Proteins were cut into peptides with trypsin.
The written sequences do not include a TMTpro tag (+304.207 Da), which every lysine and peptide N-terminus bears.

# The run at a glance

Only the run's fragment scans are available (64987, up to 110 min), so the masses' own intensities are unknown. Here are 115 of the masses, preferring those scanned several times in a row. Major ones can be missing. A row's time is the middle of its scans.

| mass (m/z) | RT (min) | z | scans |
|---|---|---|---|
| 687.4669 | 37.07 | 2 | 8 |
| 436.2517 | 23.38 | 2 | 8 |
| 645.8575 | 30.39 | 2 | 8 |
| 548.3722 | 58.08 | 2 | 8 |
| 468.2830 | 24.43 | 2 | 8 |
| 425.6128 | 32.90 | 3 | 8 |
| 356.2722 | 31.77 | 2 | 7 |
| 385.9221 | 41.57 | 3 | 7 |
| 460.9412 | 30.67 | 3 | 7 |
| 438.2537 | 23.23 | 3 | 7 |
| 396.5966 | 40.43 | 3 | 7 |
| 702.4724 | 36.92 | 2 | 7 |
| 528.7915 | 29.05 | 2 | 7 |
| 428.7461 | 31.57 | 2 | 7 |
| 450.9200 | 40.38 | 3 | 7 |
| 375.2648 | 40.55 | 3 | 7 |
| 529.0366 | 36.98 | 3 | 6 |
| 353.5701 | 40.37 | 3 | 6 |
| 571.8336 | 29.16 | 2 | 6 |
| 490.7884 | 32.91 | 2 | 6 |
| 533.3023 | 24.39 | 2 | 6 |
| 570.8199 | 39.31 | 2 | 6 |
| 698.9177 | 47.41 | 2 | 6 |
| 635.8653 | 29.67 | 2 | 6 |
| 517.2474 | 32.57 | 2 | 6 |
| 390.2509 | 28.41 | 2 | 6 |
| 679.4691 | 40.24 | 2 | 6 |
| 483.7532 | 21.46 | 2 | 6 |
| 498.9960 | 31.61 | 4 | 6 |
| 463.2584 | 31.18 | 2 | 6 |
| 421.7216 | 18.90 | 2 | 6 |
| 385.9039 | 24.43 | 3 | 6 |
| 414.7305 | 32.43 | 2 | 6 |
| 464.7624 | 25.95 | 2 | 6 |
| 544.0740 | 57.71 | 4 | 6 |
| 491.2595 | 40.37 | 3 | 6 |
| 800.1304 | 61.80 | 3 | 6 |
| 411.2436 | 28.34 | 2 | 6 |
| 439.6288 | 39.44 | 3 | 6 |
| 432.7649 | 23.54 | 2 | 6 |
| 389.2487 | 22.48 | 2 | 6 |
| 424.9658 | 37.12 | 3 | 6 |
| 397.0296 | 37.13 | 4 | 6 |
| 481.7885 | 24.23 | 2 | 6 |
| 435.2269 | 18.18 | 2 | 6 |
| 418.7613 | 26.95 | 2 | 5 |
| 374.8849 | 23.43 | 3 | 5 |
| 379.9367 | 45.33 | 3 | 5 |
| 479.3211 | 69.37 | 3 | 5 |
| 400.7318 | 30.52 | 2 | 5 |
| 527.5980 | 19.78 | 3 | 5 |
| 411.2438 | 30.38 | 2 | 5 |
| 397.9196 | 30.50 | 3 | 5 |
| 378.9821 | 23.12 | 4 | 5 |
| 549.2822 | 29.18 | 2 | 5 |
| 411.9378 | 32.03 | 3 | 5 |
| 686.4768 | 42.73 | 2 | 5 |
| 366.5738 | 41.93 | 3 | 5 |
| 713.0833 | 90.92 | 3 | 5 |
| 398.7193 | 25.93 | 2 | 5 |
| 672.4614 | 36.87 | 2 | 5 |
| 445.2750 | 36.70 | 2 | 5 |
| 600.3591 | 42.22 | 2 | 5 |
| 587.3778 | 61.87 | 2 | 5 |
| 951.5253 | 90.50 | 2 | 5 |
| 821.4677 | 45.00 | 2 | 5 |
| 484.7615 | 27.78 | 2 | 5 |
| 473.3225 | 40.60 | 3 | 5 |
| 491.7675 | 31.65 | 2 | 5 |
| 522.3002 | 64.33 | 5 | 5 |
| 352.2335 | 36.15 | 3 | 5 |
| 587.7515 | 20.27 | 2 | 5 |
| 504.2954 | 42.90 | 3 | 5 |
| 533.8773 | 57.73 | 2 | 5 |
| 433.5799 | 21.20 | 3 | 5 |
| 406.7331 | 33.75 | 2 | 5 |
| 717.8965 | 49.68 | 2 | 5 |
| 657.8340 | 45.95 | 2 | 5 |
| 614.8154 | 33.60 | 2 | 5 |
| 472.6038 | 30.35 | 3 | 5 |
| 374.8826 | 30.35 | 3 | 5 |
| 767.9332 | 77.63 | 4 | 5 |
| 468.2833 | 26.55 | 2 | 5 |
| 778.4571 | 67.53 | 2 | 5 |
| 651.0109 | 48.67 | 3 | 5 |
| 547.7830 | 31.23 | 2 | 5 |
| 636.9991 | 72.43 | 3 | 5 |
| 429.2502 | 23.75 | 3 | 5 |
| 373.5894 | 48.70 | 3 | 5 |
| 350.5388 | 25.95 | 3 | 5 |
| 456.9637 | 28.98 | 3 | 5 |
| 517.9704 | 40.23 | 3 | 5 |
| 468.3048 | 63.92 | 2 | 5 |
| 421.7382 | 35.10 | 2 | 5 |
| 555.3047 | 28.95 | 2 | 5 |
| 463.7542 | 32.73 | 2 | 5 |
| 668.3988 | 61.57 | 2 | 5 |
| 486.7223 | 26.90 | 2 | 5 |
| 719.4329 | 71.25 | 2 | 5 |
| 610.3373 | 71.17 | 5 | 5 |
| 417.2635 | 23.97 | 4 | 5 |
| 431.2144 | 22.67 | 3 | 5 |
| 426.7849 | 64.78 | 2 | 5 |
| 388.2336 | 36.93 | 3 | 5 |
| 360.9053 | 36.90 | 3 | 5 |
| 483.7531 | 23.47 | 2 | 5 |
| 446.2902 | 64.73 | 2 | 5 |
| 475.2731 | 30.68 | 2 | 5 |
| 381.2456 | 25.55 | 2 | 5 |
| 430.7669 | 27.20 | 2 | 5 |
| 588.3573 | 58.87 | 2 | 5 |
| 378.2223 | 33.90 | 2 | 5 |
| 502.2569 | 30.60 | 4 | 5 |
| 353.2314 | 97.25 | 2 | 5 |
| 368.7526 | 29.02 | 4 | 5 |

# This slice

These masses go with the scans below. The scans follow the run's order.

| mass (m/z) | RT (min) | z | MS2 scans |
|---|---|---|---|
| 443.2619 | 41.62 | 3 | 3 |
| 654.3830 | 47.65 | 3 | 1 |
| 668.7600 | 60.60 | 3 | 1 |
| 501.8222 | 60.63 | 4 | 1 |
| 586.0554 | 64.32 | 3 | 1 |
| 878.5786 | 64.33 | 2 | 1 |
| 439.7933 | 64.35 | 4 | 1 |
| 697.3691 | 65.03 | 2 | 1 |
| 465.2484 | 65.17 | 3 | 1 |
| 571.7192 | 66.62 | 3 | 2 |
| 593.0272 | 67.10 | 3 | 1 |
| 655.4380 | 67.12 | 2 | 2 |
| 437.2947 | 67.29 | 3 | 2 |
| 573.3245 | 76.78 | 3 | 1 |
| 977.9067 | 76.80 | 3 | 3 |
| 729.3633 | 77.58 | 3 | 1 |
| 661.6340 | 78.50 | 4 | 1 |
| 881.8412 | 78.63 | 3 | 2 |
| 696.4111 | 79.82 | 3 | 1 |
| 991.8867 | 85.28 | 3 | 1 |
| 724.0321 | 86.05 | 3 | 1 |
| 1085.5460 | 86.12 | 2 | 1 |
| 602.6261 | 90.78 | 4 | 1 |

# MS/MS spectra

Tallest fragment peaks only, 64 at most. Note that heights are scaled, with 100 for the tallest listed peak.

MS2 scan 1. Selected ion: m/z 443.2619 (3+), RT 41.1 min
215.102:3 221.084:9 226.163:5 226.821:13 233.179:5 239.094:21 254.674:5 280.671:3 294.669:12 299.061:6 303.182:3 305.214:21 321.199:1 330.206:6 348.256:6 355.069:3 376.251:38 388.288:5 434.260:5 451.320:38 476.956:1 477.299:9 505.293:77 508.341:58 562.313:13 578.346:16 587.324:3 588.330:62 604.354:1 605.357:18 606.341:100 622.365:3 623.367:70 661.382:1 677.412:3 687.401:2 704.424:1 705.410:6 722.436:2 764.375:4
Proposed peptide: AETVDGK
Match confidence: high, 99%
Annotated peaks: 215.10 [internal VD]; 226.16 [y1^2+]; 254.67 [y2^2+]; 303.18 [y3-18^2+]; 305.21 [cleaved tag]; 348.26 [a1]; 376.25 [b1]; 451.32 [y1]; 477.30 [a2]; 505.29 [b2]; 508.34 [y2]; 578.35 [a3]; 588.33 [b3-18]; 605.36 [y3-18]; 606.34 [b3]; 623.37 [y3]; 677.41 [a4]; 687.40 [b4-18]; 704.42 [y4-18]; 705.41 [b4]; 722.44 [y4]

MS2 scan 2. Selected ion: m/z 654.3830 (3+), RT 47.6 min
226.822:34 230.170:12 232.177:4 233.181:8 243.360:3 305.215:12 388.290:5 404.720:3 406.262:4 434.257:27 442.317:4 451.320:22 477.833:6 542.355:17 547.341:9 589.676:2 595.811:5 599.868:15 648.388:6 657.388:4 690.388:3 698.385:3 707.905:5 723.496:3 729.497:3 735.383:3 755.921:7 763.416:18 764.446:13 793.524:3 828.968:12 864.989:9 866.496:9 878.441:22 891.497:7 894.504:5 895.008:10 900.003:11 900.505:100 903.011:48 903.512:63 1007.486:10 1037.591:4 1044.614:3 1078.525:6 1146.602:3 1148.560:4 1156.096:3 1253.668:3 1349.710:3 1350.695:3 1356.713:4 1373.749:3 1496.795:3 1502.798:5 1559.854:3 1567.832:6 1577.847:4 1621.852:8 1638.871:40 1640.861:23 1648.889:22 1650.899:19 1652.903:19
Proposed peptide: ELTDDEAKK
Match confidence: high, 99%
Annotated peaks: 305.22 [cleaved tag]; 406.26 [a1]; 434.26 [b1]; 442.32 [y2^2+]; 451.32 [y1]; 477.83 [y3^2+]; 542.36 [y4^2+]; 547.34 [b2]; 599.87 [y5^2+]; 648.39 [b3]; 657.39 [y6^2+]; 707.91 [y7^2+]; 755.92 [b8^2+]; 763.42 [b4]; 764.45 [y8^2+]; 878.44 [b5]; 1007.49 [b6]; 1078.53 [b7]

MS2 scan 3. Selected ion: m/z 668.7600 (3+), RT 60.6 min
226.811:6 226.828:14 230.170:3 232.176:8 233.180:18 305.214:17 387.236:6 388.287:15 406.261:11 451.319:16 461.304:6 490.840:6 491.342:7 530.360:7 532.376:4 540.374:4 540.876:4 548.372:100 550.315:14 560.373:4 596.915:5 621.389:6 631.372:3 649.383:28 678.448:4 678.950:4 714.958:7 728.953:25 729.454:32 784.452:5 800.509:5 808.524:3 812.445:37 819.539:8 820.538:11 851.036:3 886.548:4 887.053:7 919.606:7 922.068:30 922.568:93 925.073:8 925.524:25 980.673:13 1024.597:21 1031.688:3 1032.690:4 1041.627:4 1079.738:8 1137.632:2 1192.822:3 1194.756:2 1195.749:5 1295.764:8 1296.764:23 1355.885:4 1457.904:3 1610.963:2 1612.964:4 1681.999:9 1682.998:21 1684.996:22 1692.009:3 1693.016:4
Proposed peptide: TGSVYIVKPK
Match confidence: high, 99%
Annotated peaks: 305.21 [cleaved tag]; 406.26 [b1]; 451.32 [y1]; 490.84 [y3^2+]; 491.34 [y3^2+ iso1]; 530.36 [y2-18]; 532.38 [internal VK]; 540.37 [y4^2+]; 540.88 [y4^2+ iso1]; 548.37 [y2]; 550.32 [b3]; 596.92 [y5^2+]; 621.39 [a4]; 631.37 [b4-18]; 649.38 [b4]; 678.45 [y6^2+]; 678.95 [y6^2+ iso1]; 728.95 [b8^2+]; 729.45 [b8^2+ iso1]; 784.45 [a5]; 808.52 [internal YIVK]; 812.45 [b5]; 925.52 [b6]; 980.67 [y3]; 1024.60 [b7]; 1079.74 [y4]; 1192.82 [y5]; 1355.89 [y6]

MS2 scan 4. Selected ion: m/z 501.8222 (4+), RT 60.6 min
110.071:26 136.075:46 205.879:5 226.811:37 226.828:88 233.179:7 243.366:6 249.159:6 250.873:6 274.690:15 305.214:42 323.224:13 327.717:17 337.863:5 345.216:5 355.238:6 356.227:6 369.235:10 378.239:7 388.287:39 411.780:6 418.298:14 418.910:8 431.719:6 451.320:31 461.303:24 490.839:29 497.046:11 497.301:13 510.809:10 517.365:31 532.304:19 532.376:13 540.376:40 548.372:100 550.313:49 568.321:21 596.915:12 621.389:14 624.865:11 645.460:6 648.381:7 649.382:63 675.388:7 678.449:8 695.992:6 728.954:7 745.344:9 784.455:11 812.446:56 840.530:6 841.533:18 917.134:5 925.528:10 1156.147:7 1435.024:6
Same neutral mass as scan 3, at another charge and at about the same time. The peaks in common include that scan's b6, b8^2+, y1, y2, y3^2+, y4^2+, y5^2+ and y6^2+.
Proposed peptide: TGSVYIVKPK
Match confidence: high, 99%
Annotated peaks: 136.08 [immonium Y]; 274.69 [y2^2+]; 305.21 [cleaved tag]; 451.32 [y1]; 490.84 [y3^2+]; 532.30 [b3-18]; 532.38 [internal VK]; 540.38 [y4^2+]; 548.37 [y2]; 550.31 [b3]; 596.92 [y5^2+]; 621.39 [a4]; 645.46 [internal IVK]; 649.38 [b4]; 678.45 [y6^2+]; 728.95 [b8^2+]; 784.46 [a5]; 812.45 [b5]; 925.53 [b6]

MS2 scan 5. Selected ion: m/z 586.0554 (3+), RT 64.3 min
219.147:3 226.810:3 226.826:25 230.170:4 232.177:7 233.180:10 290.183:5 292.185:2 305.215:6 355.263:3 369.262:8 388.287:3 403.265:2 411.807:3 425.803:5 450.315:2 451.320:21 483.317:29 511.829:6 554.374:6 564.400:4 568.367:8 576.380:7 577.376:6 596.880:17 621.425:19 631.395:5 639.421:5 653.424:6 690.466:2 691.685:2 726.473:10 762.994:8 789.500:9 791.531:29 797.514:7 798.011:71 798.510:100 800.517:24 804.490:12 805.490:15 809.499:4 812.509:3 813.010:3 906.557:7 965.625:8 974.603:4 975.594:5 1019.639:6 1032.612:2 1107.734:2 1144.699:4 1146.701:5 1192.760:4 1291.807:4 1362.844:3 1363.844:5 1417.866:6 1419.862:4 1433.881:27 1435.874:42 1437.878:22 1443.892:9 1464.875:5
Proposed peptide: KIDGLGIK
Match confidence: high, 99%
Annotated peaks: 305.22 [cleaved tag]; 369.26 [b1^2+]; 425.80 [b2^2+]; 451.32 [y1]; 483.32 [b3^2+]; 511.83 [b4^2+]; 564.40 [y2]; 568.37 [b5^2+]; 596.88 [b6^2+]; 621.43 [y3]; 653.42 [b7^2+]; 791.53 [y5]; 906.56 [y6]; 965.63 [b3]; 1019.64 [y7]; 1192.76 [b6]

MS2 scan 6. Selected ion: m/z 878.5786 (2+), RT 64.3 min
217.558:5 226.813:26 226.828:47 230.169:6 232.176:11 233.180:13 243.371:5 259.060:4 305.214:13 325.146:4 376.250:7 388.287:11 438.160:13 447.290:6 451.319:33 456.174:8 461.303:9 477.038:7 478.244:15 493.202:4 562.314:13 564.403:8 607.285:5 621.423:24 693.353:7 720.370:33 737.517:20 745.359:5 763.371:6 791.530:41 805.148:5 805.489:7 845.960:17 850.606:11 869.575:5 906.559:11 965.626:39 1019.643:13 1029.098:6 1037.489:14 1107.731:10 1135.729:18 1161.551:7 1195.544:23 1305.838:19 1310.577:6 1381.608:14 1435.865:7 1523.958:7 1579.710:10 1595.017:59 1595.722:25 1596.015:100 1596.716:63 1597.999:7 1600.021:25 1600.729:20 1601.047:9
Same neutral mass as scan 5, in a different charge state and at about the same time. Recurring here: that scan's b3, y1, y2, y3, y5, y6 and y7.
Proposed peptide: KIDGLGIK
Match confidence: high, 99%
Annotated peaks: 305.21 [cleaved tag]; 451.32 [y1]; 564.40 [y2]; 621.42 [y3]; 737.52 [b1]; 791.53 [y5]; 850.61 [b2]; 869.58 [p-18^2+]; 906.56 [y6]; 965.63 [b3]; 1019.64 [y7]; 1107.73 [a5]; 1135.73 [b5]; 1305.84 [b7]
Probably mixed in: AADMTGADIEAMTR, charge 2, m/z 878.93; its peaks: 447.29 [b2]; 478.24 [y4]; 562.31 [b3]; 607.29 [y5]; 693.35 [b4]; 720.37 [y6]; 1037.49 [b8]; 1195.54 [y11]; 1310.58 [y12]; 1381.61 [y13]

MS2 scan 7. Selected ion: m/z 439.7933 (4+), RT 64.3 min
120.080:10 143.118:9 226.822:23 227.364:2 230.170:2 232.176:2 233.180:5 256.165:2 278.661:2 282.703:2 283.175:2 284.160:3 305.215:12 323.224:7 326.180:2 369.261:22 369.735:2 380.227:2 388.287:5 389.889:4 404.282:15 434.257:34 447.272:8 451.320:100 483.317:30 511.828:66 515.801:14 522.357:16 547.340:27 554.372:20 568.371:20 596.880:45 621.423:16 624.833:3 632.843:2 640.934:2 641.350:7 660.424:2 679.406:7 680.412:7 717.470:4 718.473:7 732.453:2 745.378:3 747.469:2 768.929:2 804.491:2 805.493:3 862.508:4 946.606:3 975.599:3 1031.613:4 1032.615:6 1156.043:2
The same neutral mass as scan 5, in a different charge state and at about the same time. The peaks in common include that scan's b1^2+, b3^2+, b4^2+, b5^2+, b6^2+, y1 and y3.
Proposed peptide: KIDGLGIK
Match confidence: high, 99%
Annotated peaks: 282.70 [y2^2+]; 305.22 [cleaved tag]; 369.26 [b1^2+]; 451.32 [y1]; 483.32 [b3^2+]; 511.83 [b4^2+]; 568.37 [b5^2+]; 596.88 [b6^2+]; 621.42 [y3]

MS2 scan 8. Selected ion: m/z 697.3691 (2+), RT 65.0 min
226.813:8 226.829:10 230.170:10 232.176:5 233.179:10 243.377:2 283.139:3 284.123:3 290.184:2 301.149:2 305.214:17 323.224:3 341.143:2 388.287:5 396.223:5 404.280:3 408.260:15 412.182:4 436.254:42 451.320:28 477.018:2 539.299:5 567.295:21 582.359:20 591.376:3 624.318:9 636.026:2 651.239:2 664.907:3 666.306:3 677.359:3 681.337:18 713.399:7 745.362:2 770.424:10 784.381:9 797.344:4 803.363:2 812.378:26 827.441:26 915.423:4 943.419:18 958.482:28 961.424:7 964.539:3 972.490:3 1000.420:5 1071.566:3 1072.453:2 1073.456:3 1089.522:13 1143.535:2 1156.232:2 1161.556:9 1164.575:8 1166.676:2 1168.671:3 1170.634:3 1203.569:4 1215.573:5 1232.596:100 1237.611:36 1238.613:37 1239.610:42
Proposed peptide: MMGGMMK
Match confidence: high, 99%
Annotated peaks: 305.21 [cleaved tag]; 408.26 [a1]; 436.25 [b1]; 451.32 [y1]; 539.30 [a2]; 567.30 [b2]; 582.36 [y2]; 624.32 [b3]; 681.34 [b4]; 713.40 [y3]; 770.42 [y4]; 784.38 [a5]; 812.38 [b5]; 827.44 [y5]; 915.42 [a6]; 943.42 [b6]; 958.48 [y6]

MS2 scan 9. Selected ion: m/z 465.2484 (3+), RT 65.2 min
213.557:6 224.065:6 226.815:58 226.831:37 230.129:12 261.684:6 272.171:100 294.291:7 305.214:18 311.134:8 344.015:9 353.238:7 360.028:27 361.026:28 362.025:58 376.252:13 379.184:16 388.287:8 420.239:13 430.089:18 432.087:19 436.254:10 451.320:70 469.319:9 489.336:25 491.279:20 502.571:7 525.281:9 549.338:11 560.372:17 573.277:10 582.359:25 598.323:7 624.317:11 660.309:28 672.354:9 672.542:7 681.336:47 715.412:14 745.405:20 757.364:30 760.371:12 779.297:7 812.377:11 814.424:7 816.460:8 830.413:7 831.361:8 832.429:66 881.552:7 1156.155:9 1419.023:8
The same neutral mass as scan 8, at another charge and at about the same time. Recurring here: that scan's b1, b3, b4, b5, y1 and y2.
Proposed peptide: MMGGMMK
Match confidence: fairly high, 95%
Annotated peaks: 305.21 [cleaved tag]; 436.25 [b1]; 451.32 [y1]; 582.36 [y2]; 624.32 [b3]; 681.34 [b4]; 812.38 [b5]

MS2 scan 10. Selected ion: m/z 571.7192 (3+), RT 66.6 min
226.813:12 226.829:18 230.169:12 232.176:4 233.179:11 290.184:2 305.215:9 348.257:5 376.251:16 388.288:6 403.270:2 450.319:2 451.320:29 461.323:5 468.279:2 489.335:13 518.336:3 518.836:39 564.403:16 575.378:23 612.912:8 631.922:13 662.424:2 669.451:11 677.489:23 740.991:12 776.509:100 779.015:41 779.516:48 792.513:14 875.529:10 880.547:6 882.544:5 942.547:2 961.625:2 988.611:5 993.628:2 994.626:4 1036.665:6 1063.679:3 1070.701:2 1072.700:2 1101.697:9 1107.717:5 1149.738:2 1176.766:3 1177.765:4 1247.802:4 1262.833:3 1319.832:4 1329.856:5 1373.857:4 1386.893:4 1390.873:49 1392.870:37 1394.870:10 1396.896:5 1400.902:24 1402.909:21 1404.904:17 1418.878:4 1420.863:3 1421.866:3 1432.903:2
Proposed peptide: AIKDIIK
Match confidence: medium, 65%
Other candidates: ALKDILK, very low, 35%
Mass alone cannot separate the I and L versions.
Annotated peaks (top candidate): 305.22 [cleaved tag]; 348.26 [a1]; 376.25 [b1]; 451.32 [y1]; 461.32 [b3^2+]; 489.34 [b2]; 518.84 [b4^2+]; 564.40 [y2]; 575.38 [b5^2+]; 612.91 [y5^2+]; 631.92 [b6^2+]; 669.45 [y6^2+]; 677.49 [y3]; 792.51 [y4]; 1036.67 [b4]; 1149.74 [b5]; 1262.83 [b6]

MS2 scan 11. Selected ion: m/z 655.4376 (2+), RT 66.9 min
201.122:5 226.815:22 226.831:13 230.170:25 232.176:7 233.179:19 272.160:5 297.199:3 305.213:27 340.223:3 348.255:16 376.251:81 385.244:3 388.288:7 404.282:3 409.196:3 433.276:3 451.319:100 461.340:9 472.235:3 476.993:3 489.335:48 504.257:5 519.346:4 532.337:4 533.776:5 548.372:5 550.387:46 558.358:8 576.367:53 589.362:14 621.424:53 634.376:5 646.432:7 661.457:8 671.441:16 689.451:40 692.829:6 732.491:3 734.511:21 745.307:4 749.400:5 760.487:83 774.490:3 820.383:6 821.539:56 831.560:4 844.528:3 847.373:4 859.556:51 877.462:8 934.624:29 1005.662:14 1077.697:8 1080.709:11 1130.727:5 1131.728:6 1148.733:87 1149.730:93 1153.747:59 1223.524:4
Proposed peptide: AISLAVK
Match confidence: fairly high, 95%
Annotated peaks: 201.12 [internal IS]; 272.16 [internal SLA]; 305.21 [cleaved tag]; 348.26 [a1]; 376.25 [b1]; 385.24 [internal ISLA]; 451.32 [y1]; 461.34 [a2]; 489.34 [b2]; 548.37 [a3]; 550.39 [y2]; 558.36 [b3-18]; 576.37 [b3]; 621.42 [y3]; 646.43 [p-18^2+]; 661.46 [a4]; 671.44 [b4-18]; 689.45 [b4]; 732.49 [a5]; 734.51 [y4]; 760.49 [b5]; 821.54 [y5]; 831.56 [a6]; 859.56 [b6]; 934.62 [y6]

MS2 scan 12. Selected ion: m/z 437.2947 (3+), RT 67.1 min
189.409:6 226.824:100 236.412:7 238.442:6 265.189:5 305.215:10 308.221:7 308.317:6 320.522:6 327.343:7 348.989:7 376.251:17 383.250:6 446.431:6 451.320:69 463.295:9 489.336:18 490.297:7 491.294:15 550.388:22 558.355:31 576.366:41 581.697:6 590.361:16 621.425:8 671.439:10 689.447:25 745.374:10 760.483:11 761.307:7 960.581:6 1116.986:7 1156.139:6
Same neutral mass as scan 11, in a different charge state and at about the same time. Shared peaks include scan 11's b1, b2, b3, b4, b5, y1, y2 and y3.
Proposed peptide: AISLAVK
Match confidence: fairly high, 90%
Annotated peaks: 305.22 [cleaved tag]; 376.25 [b1]; 451.32 [y1]; 489.34 [b2]; 550.39 [y2]; 558.36 [b3-18]; 576.37 [b3]; 621.43 [y3]; 671.44 [b4-18]; 689.45 [b4]; 760.48 [b5]

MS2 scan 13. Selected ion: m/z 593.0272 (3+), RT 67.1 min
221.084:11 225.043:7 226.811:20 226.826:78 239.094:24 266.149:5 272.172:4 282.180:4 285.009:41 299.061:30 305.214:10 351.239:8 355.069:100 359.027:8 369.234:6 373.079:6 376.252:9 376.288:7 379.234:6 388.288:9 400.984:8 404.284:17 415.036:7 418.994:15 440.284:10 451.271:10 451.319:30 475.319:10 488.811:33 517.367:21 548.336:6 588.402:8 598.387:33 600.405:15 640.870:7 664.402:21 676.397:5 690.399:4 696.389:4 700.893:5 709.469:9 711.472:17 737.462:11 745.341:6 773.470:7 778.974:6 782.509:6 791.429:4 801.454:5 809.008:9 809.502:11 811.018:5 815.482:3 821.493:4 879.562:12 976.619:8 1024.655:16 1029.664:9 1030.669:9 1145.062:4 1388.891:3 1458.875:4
Proposed peptide: VIM(ox)HPPAIFK
Match confidence: high, 99%
Annotated peaks: 266.15 [internal PPA]; 282.18 [internal PAI]; 305.21 [cleaved tag]; 376.29 [a1]; 379.23 [internal PPAI]; 404.28 [b1]; 440.28 [y5^2+]; 451.32 [y1]; 488.81 [y6^2+]; 517.37 [b2]; 598.39 [y2]; 600.41 [b3-64]; 664.40 [b3]; 711.47 [y3]; 737.46 [b4-64]; 773.47 [a4]; 782.51 [y4]; 801.45 [b4]; 879.56 [y5]; 976.62 [y6]

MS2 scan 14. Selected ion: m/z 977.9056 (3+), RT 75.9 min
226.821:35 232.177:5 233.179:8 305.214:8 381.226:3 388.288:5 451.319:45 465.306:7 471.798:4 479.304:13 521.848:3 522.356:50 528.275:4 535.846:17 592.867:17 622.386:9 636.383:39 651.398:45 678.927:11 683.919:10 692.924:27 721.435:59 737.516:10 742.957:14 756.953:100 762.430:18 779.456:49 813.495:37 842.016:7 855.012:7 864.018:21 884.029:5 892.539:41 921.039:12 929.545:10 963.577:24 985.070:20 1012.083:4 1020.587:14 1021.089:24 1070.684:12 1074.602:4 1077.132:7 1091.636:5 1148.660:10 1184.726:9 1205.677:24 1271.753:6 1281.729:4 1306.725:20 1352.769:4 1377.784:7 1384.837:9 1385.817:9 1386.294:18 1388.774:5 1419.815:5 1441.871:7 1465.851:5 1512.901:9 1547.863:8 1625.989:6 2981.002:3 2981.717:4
Proposed peptide: KGYINSLGALTGGQALQQ(deam)AK
Match confidence: high, 99%
Annotated peaks: 305.21 [cleaved tag]; 451.32 [y1]; 479.30 [b3^2+]; 522.36 [y2]; 535.85 [b4^2+]; 592.87 [b5^2+]; 636.38 [b6^2+]; 651.40 [y3]; 683.92 [b7-18^2+]; 692.92 [b7^2+]; 721.44 [b8^2+]; 737.52 [b1]; 756.95 [b9^2+]; 762.43 [y4-17]; 779.46 [y4]; 813.50 [b10^2+]; 855.01 [b11-18^2+]; 864.02 [b11^2+]; 892.54 [y5]; 921.04 [b13^2+]; 963.58 [y6]; 985.07 [b14^2+]; 1012.08 [b15-17^2+]; 1020.59 [b15^2+]; 1021.09 [b15^2+ iso1]; 1070.68 [b4]; 1074.60 [y7-17]; 1077.13 [b16^2+]; 1091.64 [y7]; 1148.66 [y8]; 1184.73 [b5]; 1205.68 [y9]; 1271.75 [b6]; 1306.73 [y10]; 1384.84 [b7]; 1419.82 [y11]; 1441.87 [b8]; 1512.90 [b9]; 1547.86 [y13]; 1625.99 [b10]

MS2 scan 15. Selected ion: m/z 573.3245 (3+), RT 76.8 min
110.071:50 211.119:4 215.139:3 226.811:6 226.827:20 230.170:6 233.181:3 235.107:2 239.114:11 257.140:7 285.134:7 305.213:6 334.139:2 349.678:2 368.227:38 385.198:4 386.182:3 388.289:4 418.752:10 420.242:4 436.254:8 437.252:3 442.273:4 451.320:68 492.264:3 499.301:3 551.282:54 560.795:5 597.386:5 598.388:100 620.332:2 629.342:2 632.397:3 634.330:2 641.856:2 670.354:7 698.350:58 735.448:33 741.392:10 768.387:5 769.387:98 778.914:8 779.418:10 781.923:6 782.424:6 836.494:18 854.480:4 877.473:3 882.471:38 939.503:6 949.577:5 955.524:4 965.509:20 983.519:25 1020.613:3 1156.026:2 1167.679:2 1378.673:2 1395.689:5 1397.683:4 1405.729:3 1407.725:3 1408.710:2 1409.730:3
Proposed peptide: MDFALTHFK
Match confidence: high, 99%
Annotated peaks: 110.07 [immonium H]; 211.12 [internal TH-28]; 215.14 [internal LT]; 239.11 [internal TH]; 257.14 [internal HF-28]; 285.13 [internal HF]; 305.21 [cleaved tag]; 334.14 [internal DFA]; 368.23 [y3^2+]; 386.18 [internal THF]; 418.75 [y4^2+]; 436.25 [b1]; 451.32 [y1]; 551.28 [b2]; 560.80 [b7^2+]; 598.39 [y2]; 634.33 [b8^2+]; 641.86 [y8^2+]; 670.35 [a3]; 698.35 [b3]; 735.45 [y3]; 741.39 [a4]; 769.39 [b4]; 836.49 [y4]; 854.48 [a5]; 882.47 [b5]; 949.58 [y5]; 955.52 [a6]; 965.51 [b6-18]; 983.52 [b6]; 1020.61 [y6]; 1167.68 [y7]

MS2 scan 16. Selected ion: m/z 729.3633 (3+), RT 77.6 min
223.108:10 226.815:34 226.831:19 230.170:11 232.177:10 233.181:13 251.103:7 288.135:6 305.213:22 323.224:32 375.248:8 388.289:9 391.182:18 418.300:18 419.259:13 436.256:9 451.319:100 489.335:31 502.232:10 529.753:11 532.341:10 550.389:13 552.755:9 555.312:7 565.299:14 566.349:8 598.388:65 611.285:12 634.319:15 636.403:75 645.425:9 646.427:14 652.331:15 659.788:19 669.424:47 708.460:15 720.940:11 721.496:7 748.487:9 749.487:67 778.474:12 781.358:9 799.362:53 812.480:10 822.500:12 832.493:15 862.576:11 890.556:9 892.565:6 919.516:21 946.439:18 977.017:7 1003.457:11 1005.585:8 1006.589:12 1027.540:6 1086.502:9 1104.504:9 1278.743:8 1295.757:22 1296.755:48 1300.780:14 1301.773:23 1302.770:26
Proposed peptide: MESM(ox)FGTYSYAFK
Match confidence: high, 99%
Annotated peaks: 305.21 [cleaved tag]; 436.26 [b1]; 451.32 [y1]; 565.30 [b2]; 598.39 [y2]; 634.32 [b3-18]; 652.33 [b3]; 669.42 [y3]; 781.36 [b4-18]; 799.36 [b4]; 832.49 [y4]; 919.52 [y5]; 946.44 [b5]; 1003.46 [b6]; 1086.50 [b7-18]; 1104.50 [b7]

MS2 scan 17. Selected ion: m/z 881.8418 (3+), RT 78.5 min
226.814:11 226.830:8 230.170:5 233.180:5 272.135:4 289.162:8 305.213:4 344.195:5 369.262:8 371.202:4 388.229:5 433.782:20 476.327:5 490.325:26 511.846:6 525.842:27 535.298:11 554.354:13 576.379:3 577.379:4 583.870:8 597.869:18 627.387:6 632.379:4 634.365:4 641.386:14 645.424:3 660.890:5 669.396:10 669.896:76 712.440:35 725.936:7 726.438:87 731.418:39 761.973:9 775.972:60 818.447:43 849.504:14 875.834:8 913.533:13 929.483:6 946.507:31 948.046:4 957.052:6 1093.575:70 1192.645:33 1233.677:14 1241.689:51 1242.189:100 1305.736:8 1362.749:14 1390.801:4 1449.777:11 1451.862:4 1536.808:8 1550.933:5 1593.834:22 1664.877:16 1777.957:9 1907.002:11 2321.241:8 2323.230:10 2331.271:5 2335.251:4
Proposed peptide: KELAGSSGLVFQSPVFVNR
Match confidence: high, 99%
Annotated peaks: 272.14 [y2-17]; 289.16 [y2]; 305.21 [cleaved tag]; 344.20 [internal PVF]; 369.26 [b1^2+]; 371.20 [y3-17]; 388.23 [y3]; 433.78 [b2^2+]; 490.33 [b3^2+]; 525.84 [b4^2+]; 535.30 [y4]; 554.35 [b5^2+]; 597.87 [b6^2+]; 632.38 [b7-18^2+]; 634.37 [y5]; 641.39 [b7^2+]; 660.89 [b8-18^2+]; 669.90 [b8^2+]; 726.44 [b9^2+]; 731.42 [y6]; 775.97 [b10^2+]; 818.45 [y7]; 849.50 [b11^2+]; 875.83 [p-18^3+]; 913.53 [b12^2+]; 929.48 [y8-17]; 946.51 [y8]; 948.05 [b13-18^2+]; 957.05 [b13^2+]; 1093.58 [y9]; 1192.65 [y10]; 1305.74 [y11]; 1362.75 [y12]; 1449.78 [y13]; 1451.86 [b9]; 1536.81 [y14]; 1550.93 [b10]; 1593.83 [y15]; 1664.88 [y16]; 1777.96 [y17]; 1907.00 [y18]

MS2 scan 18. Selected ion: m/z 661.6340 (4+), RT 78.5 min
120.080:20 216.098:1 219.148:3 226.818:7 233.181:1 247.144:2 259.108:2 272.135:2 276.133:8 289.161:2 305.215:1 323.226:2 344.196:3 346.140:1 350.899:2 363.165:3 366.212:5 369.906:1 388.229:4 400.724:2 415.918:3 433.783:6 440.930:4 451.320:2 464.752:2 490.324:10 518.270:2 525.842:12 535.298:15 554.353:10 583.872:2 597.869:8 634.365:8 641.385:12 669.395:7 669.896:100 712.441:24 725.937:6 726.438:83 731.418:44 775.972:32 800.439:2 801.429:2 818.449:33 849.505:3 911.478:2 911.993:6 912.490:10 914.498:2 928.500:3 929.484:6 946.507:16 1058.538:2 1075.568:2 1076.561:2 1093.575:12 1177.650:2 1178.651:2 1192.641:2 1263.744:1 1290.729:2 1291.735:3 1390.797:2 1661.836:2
The same neutral mass as scan 17, in a different charge state and at about the same time. Shared peaks include that scan's y3, y4, y5, y6, y7, y8, y9 and y10.
Proposed peptide: KELAGSSGLVFQSPVFVNR
Match confidence: high, 99%
Annotated peaks: 120.08 [immonium F]; 216.10 [internal QS]; 219.15 [internal VF-28]; 247.14 [internal VF]; 272.14 [y2-17]; 276.13 [internal FQ]; 289.16 [y2]; 305.22 [cleaved tag]; 344.20 [internal PVF]; 363.17 [internal FQS]; 366.21 [y6^2+]; 388.23 [y3]; 400.72 [y7-18^2+]; 433.78 [b2^2+]; 464.75 [y8-18^2+]; 490.32 [b3^2+]; 518.27 [y4-17]; 525.84 [b4^2+]; 535.30 [y4]; 554.35 [b5^2+]; 597.87 [b6^2+]; 634.37 [y5]; 641.39 [b7^2+]; 669.90 [b8^2+]; 726.44 [b9^2+]; 731.42 [y6]; 775.97 [b10^2+]; 800.44 [y7-18]; 801.43 [y7-17]; 818.45 [y7]; 849.51 [b11^2+]; 928.50 [y8-18]; 929.48 [y8-17]; 946.51 [y8]; 1075.57 [y9-18]; 1093.58 [y9]; 1192.64 [y10]; 1263.74 [b7-18]

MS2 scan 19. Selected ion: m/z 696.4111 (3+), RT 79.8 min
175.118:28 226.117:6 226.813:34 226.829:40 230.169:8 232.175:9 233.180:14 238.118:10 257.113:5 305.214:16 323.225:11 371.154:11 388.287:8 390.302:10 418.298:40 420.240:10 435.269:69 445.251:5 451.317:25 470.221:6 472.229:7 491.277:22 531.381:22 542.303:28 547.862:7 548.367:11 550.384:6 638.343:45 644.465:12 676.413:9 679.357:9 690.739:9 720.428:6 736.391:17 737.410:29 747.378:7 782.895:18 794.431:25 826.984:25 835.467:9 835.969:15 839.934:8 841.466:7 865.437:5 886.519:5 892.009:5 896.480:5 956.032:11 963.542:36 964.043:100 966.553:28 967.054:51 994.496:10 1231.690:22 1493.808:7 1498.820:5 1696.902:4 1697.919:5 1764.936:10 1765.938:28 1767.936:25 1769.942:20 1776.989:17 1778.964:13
Proposed peptide: LLMKQESVDFLR
Match confidence: fairly high, 90%
Annotated peaks: 175.12 [y1]; 305.21 [cleaved tag]; 390.30 [a1]; 418.30 [b1]; 435.27 [y3]; 531.38 [b2]; 547.86 [b4^2+]; 676.41 [b6^2+]; 690.74 [p-17^3+]; 736.39 [y6]; 826.98 [b9^2+]; 835.47 [y11^2+]; 835.97 [y11^2+ iso1]; 865.44 [y7]; 892.01 [b10-17^2+]

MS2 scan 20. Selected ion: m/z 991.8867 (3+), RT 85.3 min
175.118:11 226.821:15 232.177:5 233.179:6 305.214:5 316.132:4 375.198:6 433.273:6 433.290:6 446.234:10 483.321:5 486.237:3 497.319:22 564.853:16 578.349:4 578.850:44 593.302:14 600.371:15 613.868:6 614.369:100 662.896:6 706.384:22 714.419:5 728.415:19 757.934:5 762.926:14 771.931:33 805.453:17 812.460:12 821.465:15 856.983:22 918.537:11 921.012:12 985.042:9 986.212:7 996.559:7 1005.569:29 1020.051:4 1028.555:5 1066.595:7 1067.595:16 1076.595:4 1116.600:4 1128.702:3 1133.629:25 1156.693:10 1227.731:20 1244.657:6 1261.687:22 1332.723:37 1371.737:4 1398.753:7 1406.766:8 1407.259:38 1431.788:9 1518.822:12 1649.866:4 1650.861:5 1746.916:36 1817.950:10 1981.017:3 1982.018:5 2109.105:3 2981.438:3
Proposed peptide: QKQYAPMSVAQQSLVLFAAER
Match confidence: high, 99%
Annotated peaks: 175.12 [y1]; 305.21 [cleaved tag]; 316.13 [internal PMS]; 375.20 [y3]; 433.27 [b1]; 433.29 [b2^2+]; 446.23 [y4]; 486.24 [internal PMSVA]; 497.32 [b3^2+]; 578.85 [b4^2+]; 593.30 [y5]; 614.37 [b5^2+]; 662.90 [b6^2+]; 706.38 [y6]; 728.42 [b7^2+]; 762.93 [b8-18^2+]; 771.93 [b8^2+]; 805.45 [y7]; 812.46 [b9-18^2+]; 821.47 [b9^2+]; 856.98 [b10^2+]; 918.54 [y8]; 921.01 [b11^2+]; 985.04 [b12^2+]; 986.21 [p-17^3+]; 1005.57 [y9]; 1020.05 [b13-17^2+]; 1028.56 [b13^2+]; 1076.60 [b14-17^2+]; 1116.60 [y10-17]; 1128.70 [a4]; 1133.63 [y10]; 1156.69 [b4]; 1227.73 [b5]; 1244.66 [y11-17]; 1261.69 [y11]; 1332.72 [y12]; 1431.79 [y13]; 1518.82 [y14]; 1649.87 [y15]; 1650.86 [y15 iso1]; 1746.92 [y16]; 1817.95 [y17]; 1981.02 [y18]; 1982.02 [y18 iso1]

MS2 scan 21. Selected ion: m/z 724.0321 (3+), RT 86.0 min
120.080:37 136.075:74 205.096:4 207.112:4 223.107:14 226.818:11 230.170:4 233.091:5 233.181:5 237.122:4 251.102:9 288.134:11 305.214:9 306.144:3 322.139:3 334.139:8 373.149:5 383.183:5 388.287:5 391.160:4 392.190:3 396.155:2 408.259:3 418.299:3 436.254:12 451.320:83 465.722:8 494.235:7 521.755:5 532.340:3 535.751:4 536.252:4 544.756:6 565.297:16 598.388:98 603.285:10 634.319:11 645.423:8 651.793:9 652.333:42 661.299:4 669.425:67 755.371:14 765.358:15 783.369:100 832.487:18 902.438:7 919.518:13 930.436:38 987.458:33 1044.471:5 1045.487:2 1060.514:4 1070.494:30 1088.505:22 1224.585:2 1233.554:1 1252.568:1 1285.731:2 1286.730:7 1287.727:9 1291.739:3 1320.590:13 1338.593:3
Against scan 16, this peptide measures about 15.99 Da lighter. The peaks in common include that scan's b1, b2, b3, y1, y2, y3, y4 and y5. Shifted by that mass: scan 16's b4 to 783.37, b5 to 930.44, b6 to 987.46, b7 to 1088.51.
Proposed peptide: MESMFGTYSYAFK
Match confidence: high, 99%
Annotated peaks: 120.08 [immonium F]; 136.08 [immonium Y]; 205.10 [internal FG]; 223.11 [internal YS-28]; 233.09 [internal YS-18]; 251.10 [internal YS]; 288.13 [internal FGT-18]; 305.21 [cleaved tag]; 306.14 [internal FGT]; 322.14 [internal GTY]; 408.26 [a1]; 436.25 [b1]; 451.32 [y1]; 565.30 [b2]; 598.39 [y2]; 634.32 [b3-18]; 652.33 [b3]; 669.43 [y3]; 755.37 [a4]; 765.36 [b4-18]; 783.37 [b4]; 832.49 [y4]; 902.44 [a5]; 919.52 [y5]; 930.44 [b5]; 987.46 [b6]; 1060.51 [a7]; 1070.49 [b7-18]; 1088.51 [b7]; 1233.55 [b8-18]; 1320.59 [b9-18]; 1338.59 [b9]

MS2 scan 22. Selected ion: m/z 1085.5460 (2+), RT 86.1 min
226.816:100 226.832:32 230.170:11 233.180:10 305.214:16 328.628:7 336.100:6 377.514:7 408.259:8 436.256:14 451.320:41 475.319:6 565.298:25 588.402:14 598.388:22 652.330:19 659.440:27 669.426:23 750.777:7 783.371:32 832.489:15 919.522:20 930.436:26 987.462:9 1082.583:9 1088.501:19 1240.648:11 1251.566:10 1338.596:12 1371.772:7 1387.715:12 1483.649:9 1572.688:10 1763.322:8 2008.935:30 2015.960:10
The same neutral mass as scan 21, in a different charge state and at about the same time. The peaks in common include scan 21's b6, b7, b9, y1, y2, y3, y4 and y5.
Proposed peptide: MESMFGTYSYAFK
Match confidence: high, 99%
Annotated peaks: 305.21 [cleaved tag]; 408.26 [a1]; 436.26 [b1]; 451.32 [y1]; 565.30 [b2]; 598.39 [y2]; 652.33 [b3]; 669.43 [y3]; 783.37 [b4]; 832.49 [y4]; 919.52 [y5]; 930.44 [b5]; 987.46 [b6]; 1082.58 [y6]; 1088.50 [b7]; 1240.65 [y8]; 1251.57 [b8]; 1338.60 [b9]; 1387.72 [y9]; 1483.65 [b10-18]; 1572.69 [b11]

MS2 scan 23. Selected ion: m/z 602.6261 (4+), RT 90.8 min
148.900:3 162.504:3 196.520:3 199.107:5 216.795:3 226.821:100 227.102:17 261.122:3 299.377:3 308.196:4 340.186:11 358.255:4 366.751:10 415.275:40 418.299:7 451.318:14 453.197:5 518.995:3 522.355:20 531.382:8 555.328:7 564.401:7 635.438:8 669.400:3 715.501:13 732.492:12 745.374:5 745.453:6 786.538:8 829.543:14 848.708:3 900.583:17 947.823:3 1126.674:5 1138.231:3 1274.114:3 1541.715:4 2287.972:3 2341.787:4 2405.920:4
Proposed peptide: ILALANPEPEILPPLAK
Match confidence: high, 99%
Annotated peaks: 199.11 [internal PE-28]; 227.10 [internal PE]; 308.20 [internal LPP]; 340.19 [internal PEI]; 366.75 [y4^2+]; 415.28 [y5^2+]; 418.30 [b1]; 451.32 [y1]; 453.20 [internal PEPE]; 522.36 [y2]; 531.38 [b2]; 635.44 [y3]; 715.50 [b4]; 732.49 [y4]; 745.45 [y11-18^2+]; 786.54 [b5]; 829.54 [y5]; 900.58 [b6]; 1126.67 [b8]

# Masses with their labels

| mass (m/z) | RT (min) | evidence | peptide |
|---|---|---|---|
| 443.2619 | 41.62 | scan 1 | AETVDGK |
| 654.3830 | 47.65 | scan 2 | ELTDDEAKK |
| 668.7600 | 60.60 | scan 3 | TGSVYIVKPK |
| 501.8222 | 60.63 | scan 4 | TGSVYIVKPK |
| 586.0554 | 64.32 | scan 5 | KIDGLGIK |
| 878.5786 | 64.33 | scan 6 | KIDGLGIK |
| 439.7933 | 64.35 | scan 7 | KIDGLGIK |
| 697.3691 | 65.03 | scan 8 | MMGGMMK |
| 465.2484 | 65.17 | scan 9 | MMGGMMK |
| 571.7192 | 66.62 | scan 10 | AIKDIIK (I or L uncertain) |
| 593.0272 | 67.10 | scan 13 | VIM(ox)HPPAIFK |
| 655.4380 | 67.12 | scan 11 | AISLAVK |
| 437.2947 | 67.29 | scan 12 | AISLAVK |
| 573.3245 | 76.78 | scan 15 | MDFALTHFK |
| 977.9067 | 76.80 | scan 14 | KGYINSLGALTGGQALQQ(deam)AK |
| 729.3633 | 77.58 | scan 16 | MESM(ox)FGTYSYAFK |
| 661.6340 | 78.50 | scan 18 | KELAGSSGLVFQSPVFVNR |
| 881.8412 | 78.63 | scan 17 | KELAGSSGLVFQSPVFVNR |
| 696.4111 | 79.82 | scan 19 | LLMKQESVDFLR |
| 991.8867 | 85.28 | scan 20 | QKQYAPMSVAQQSLVLFAAER |
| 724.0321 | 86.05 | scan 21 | MESMFGTYSYAFK |
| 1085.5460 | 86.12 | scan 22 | MESMFGTYSYAFK |
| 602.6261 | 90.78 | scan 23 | ILALANPEPEILPPLAK |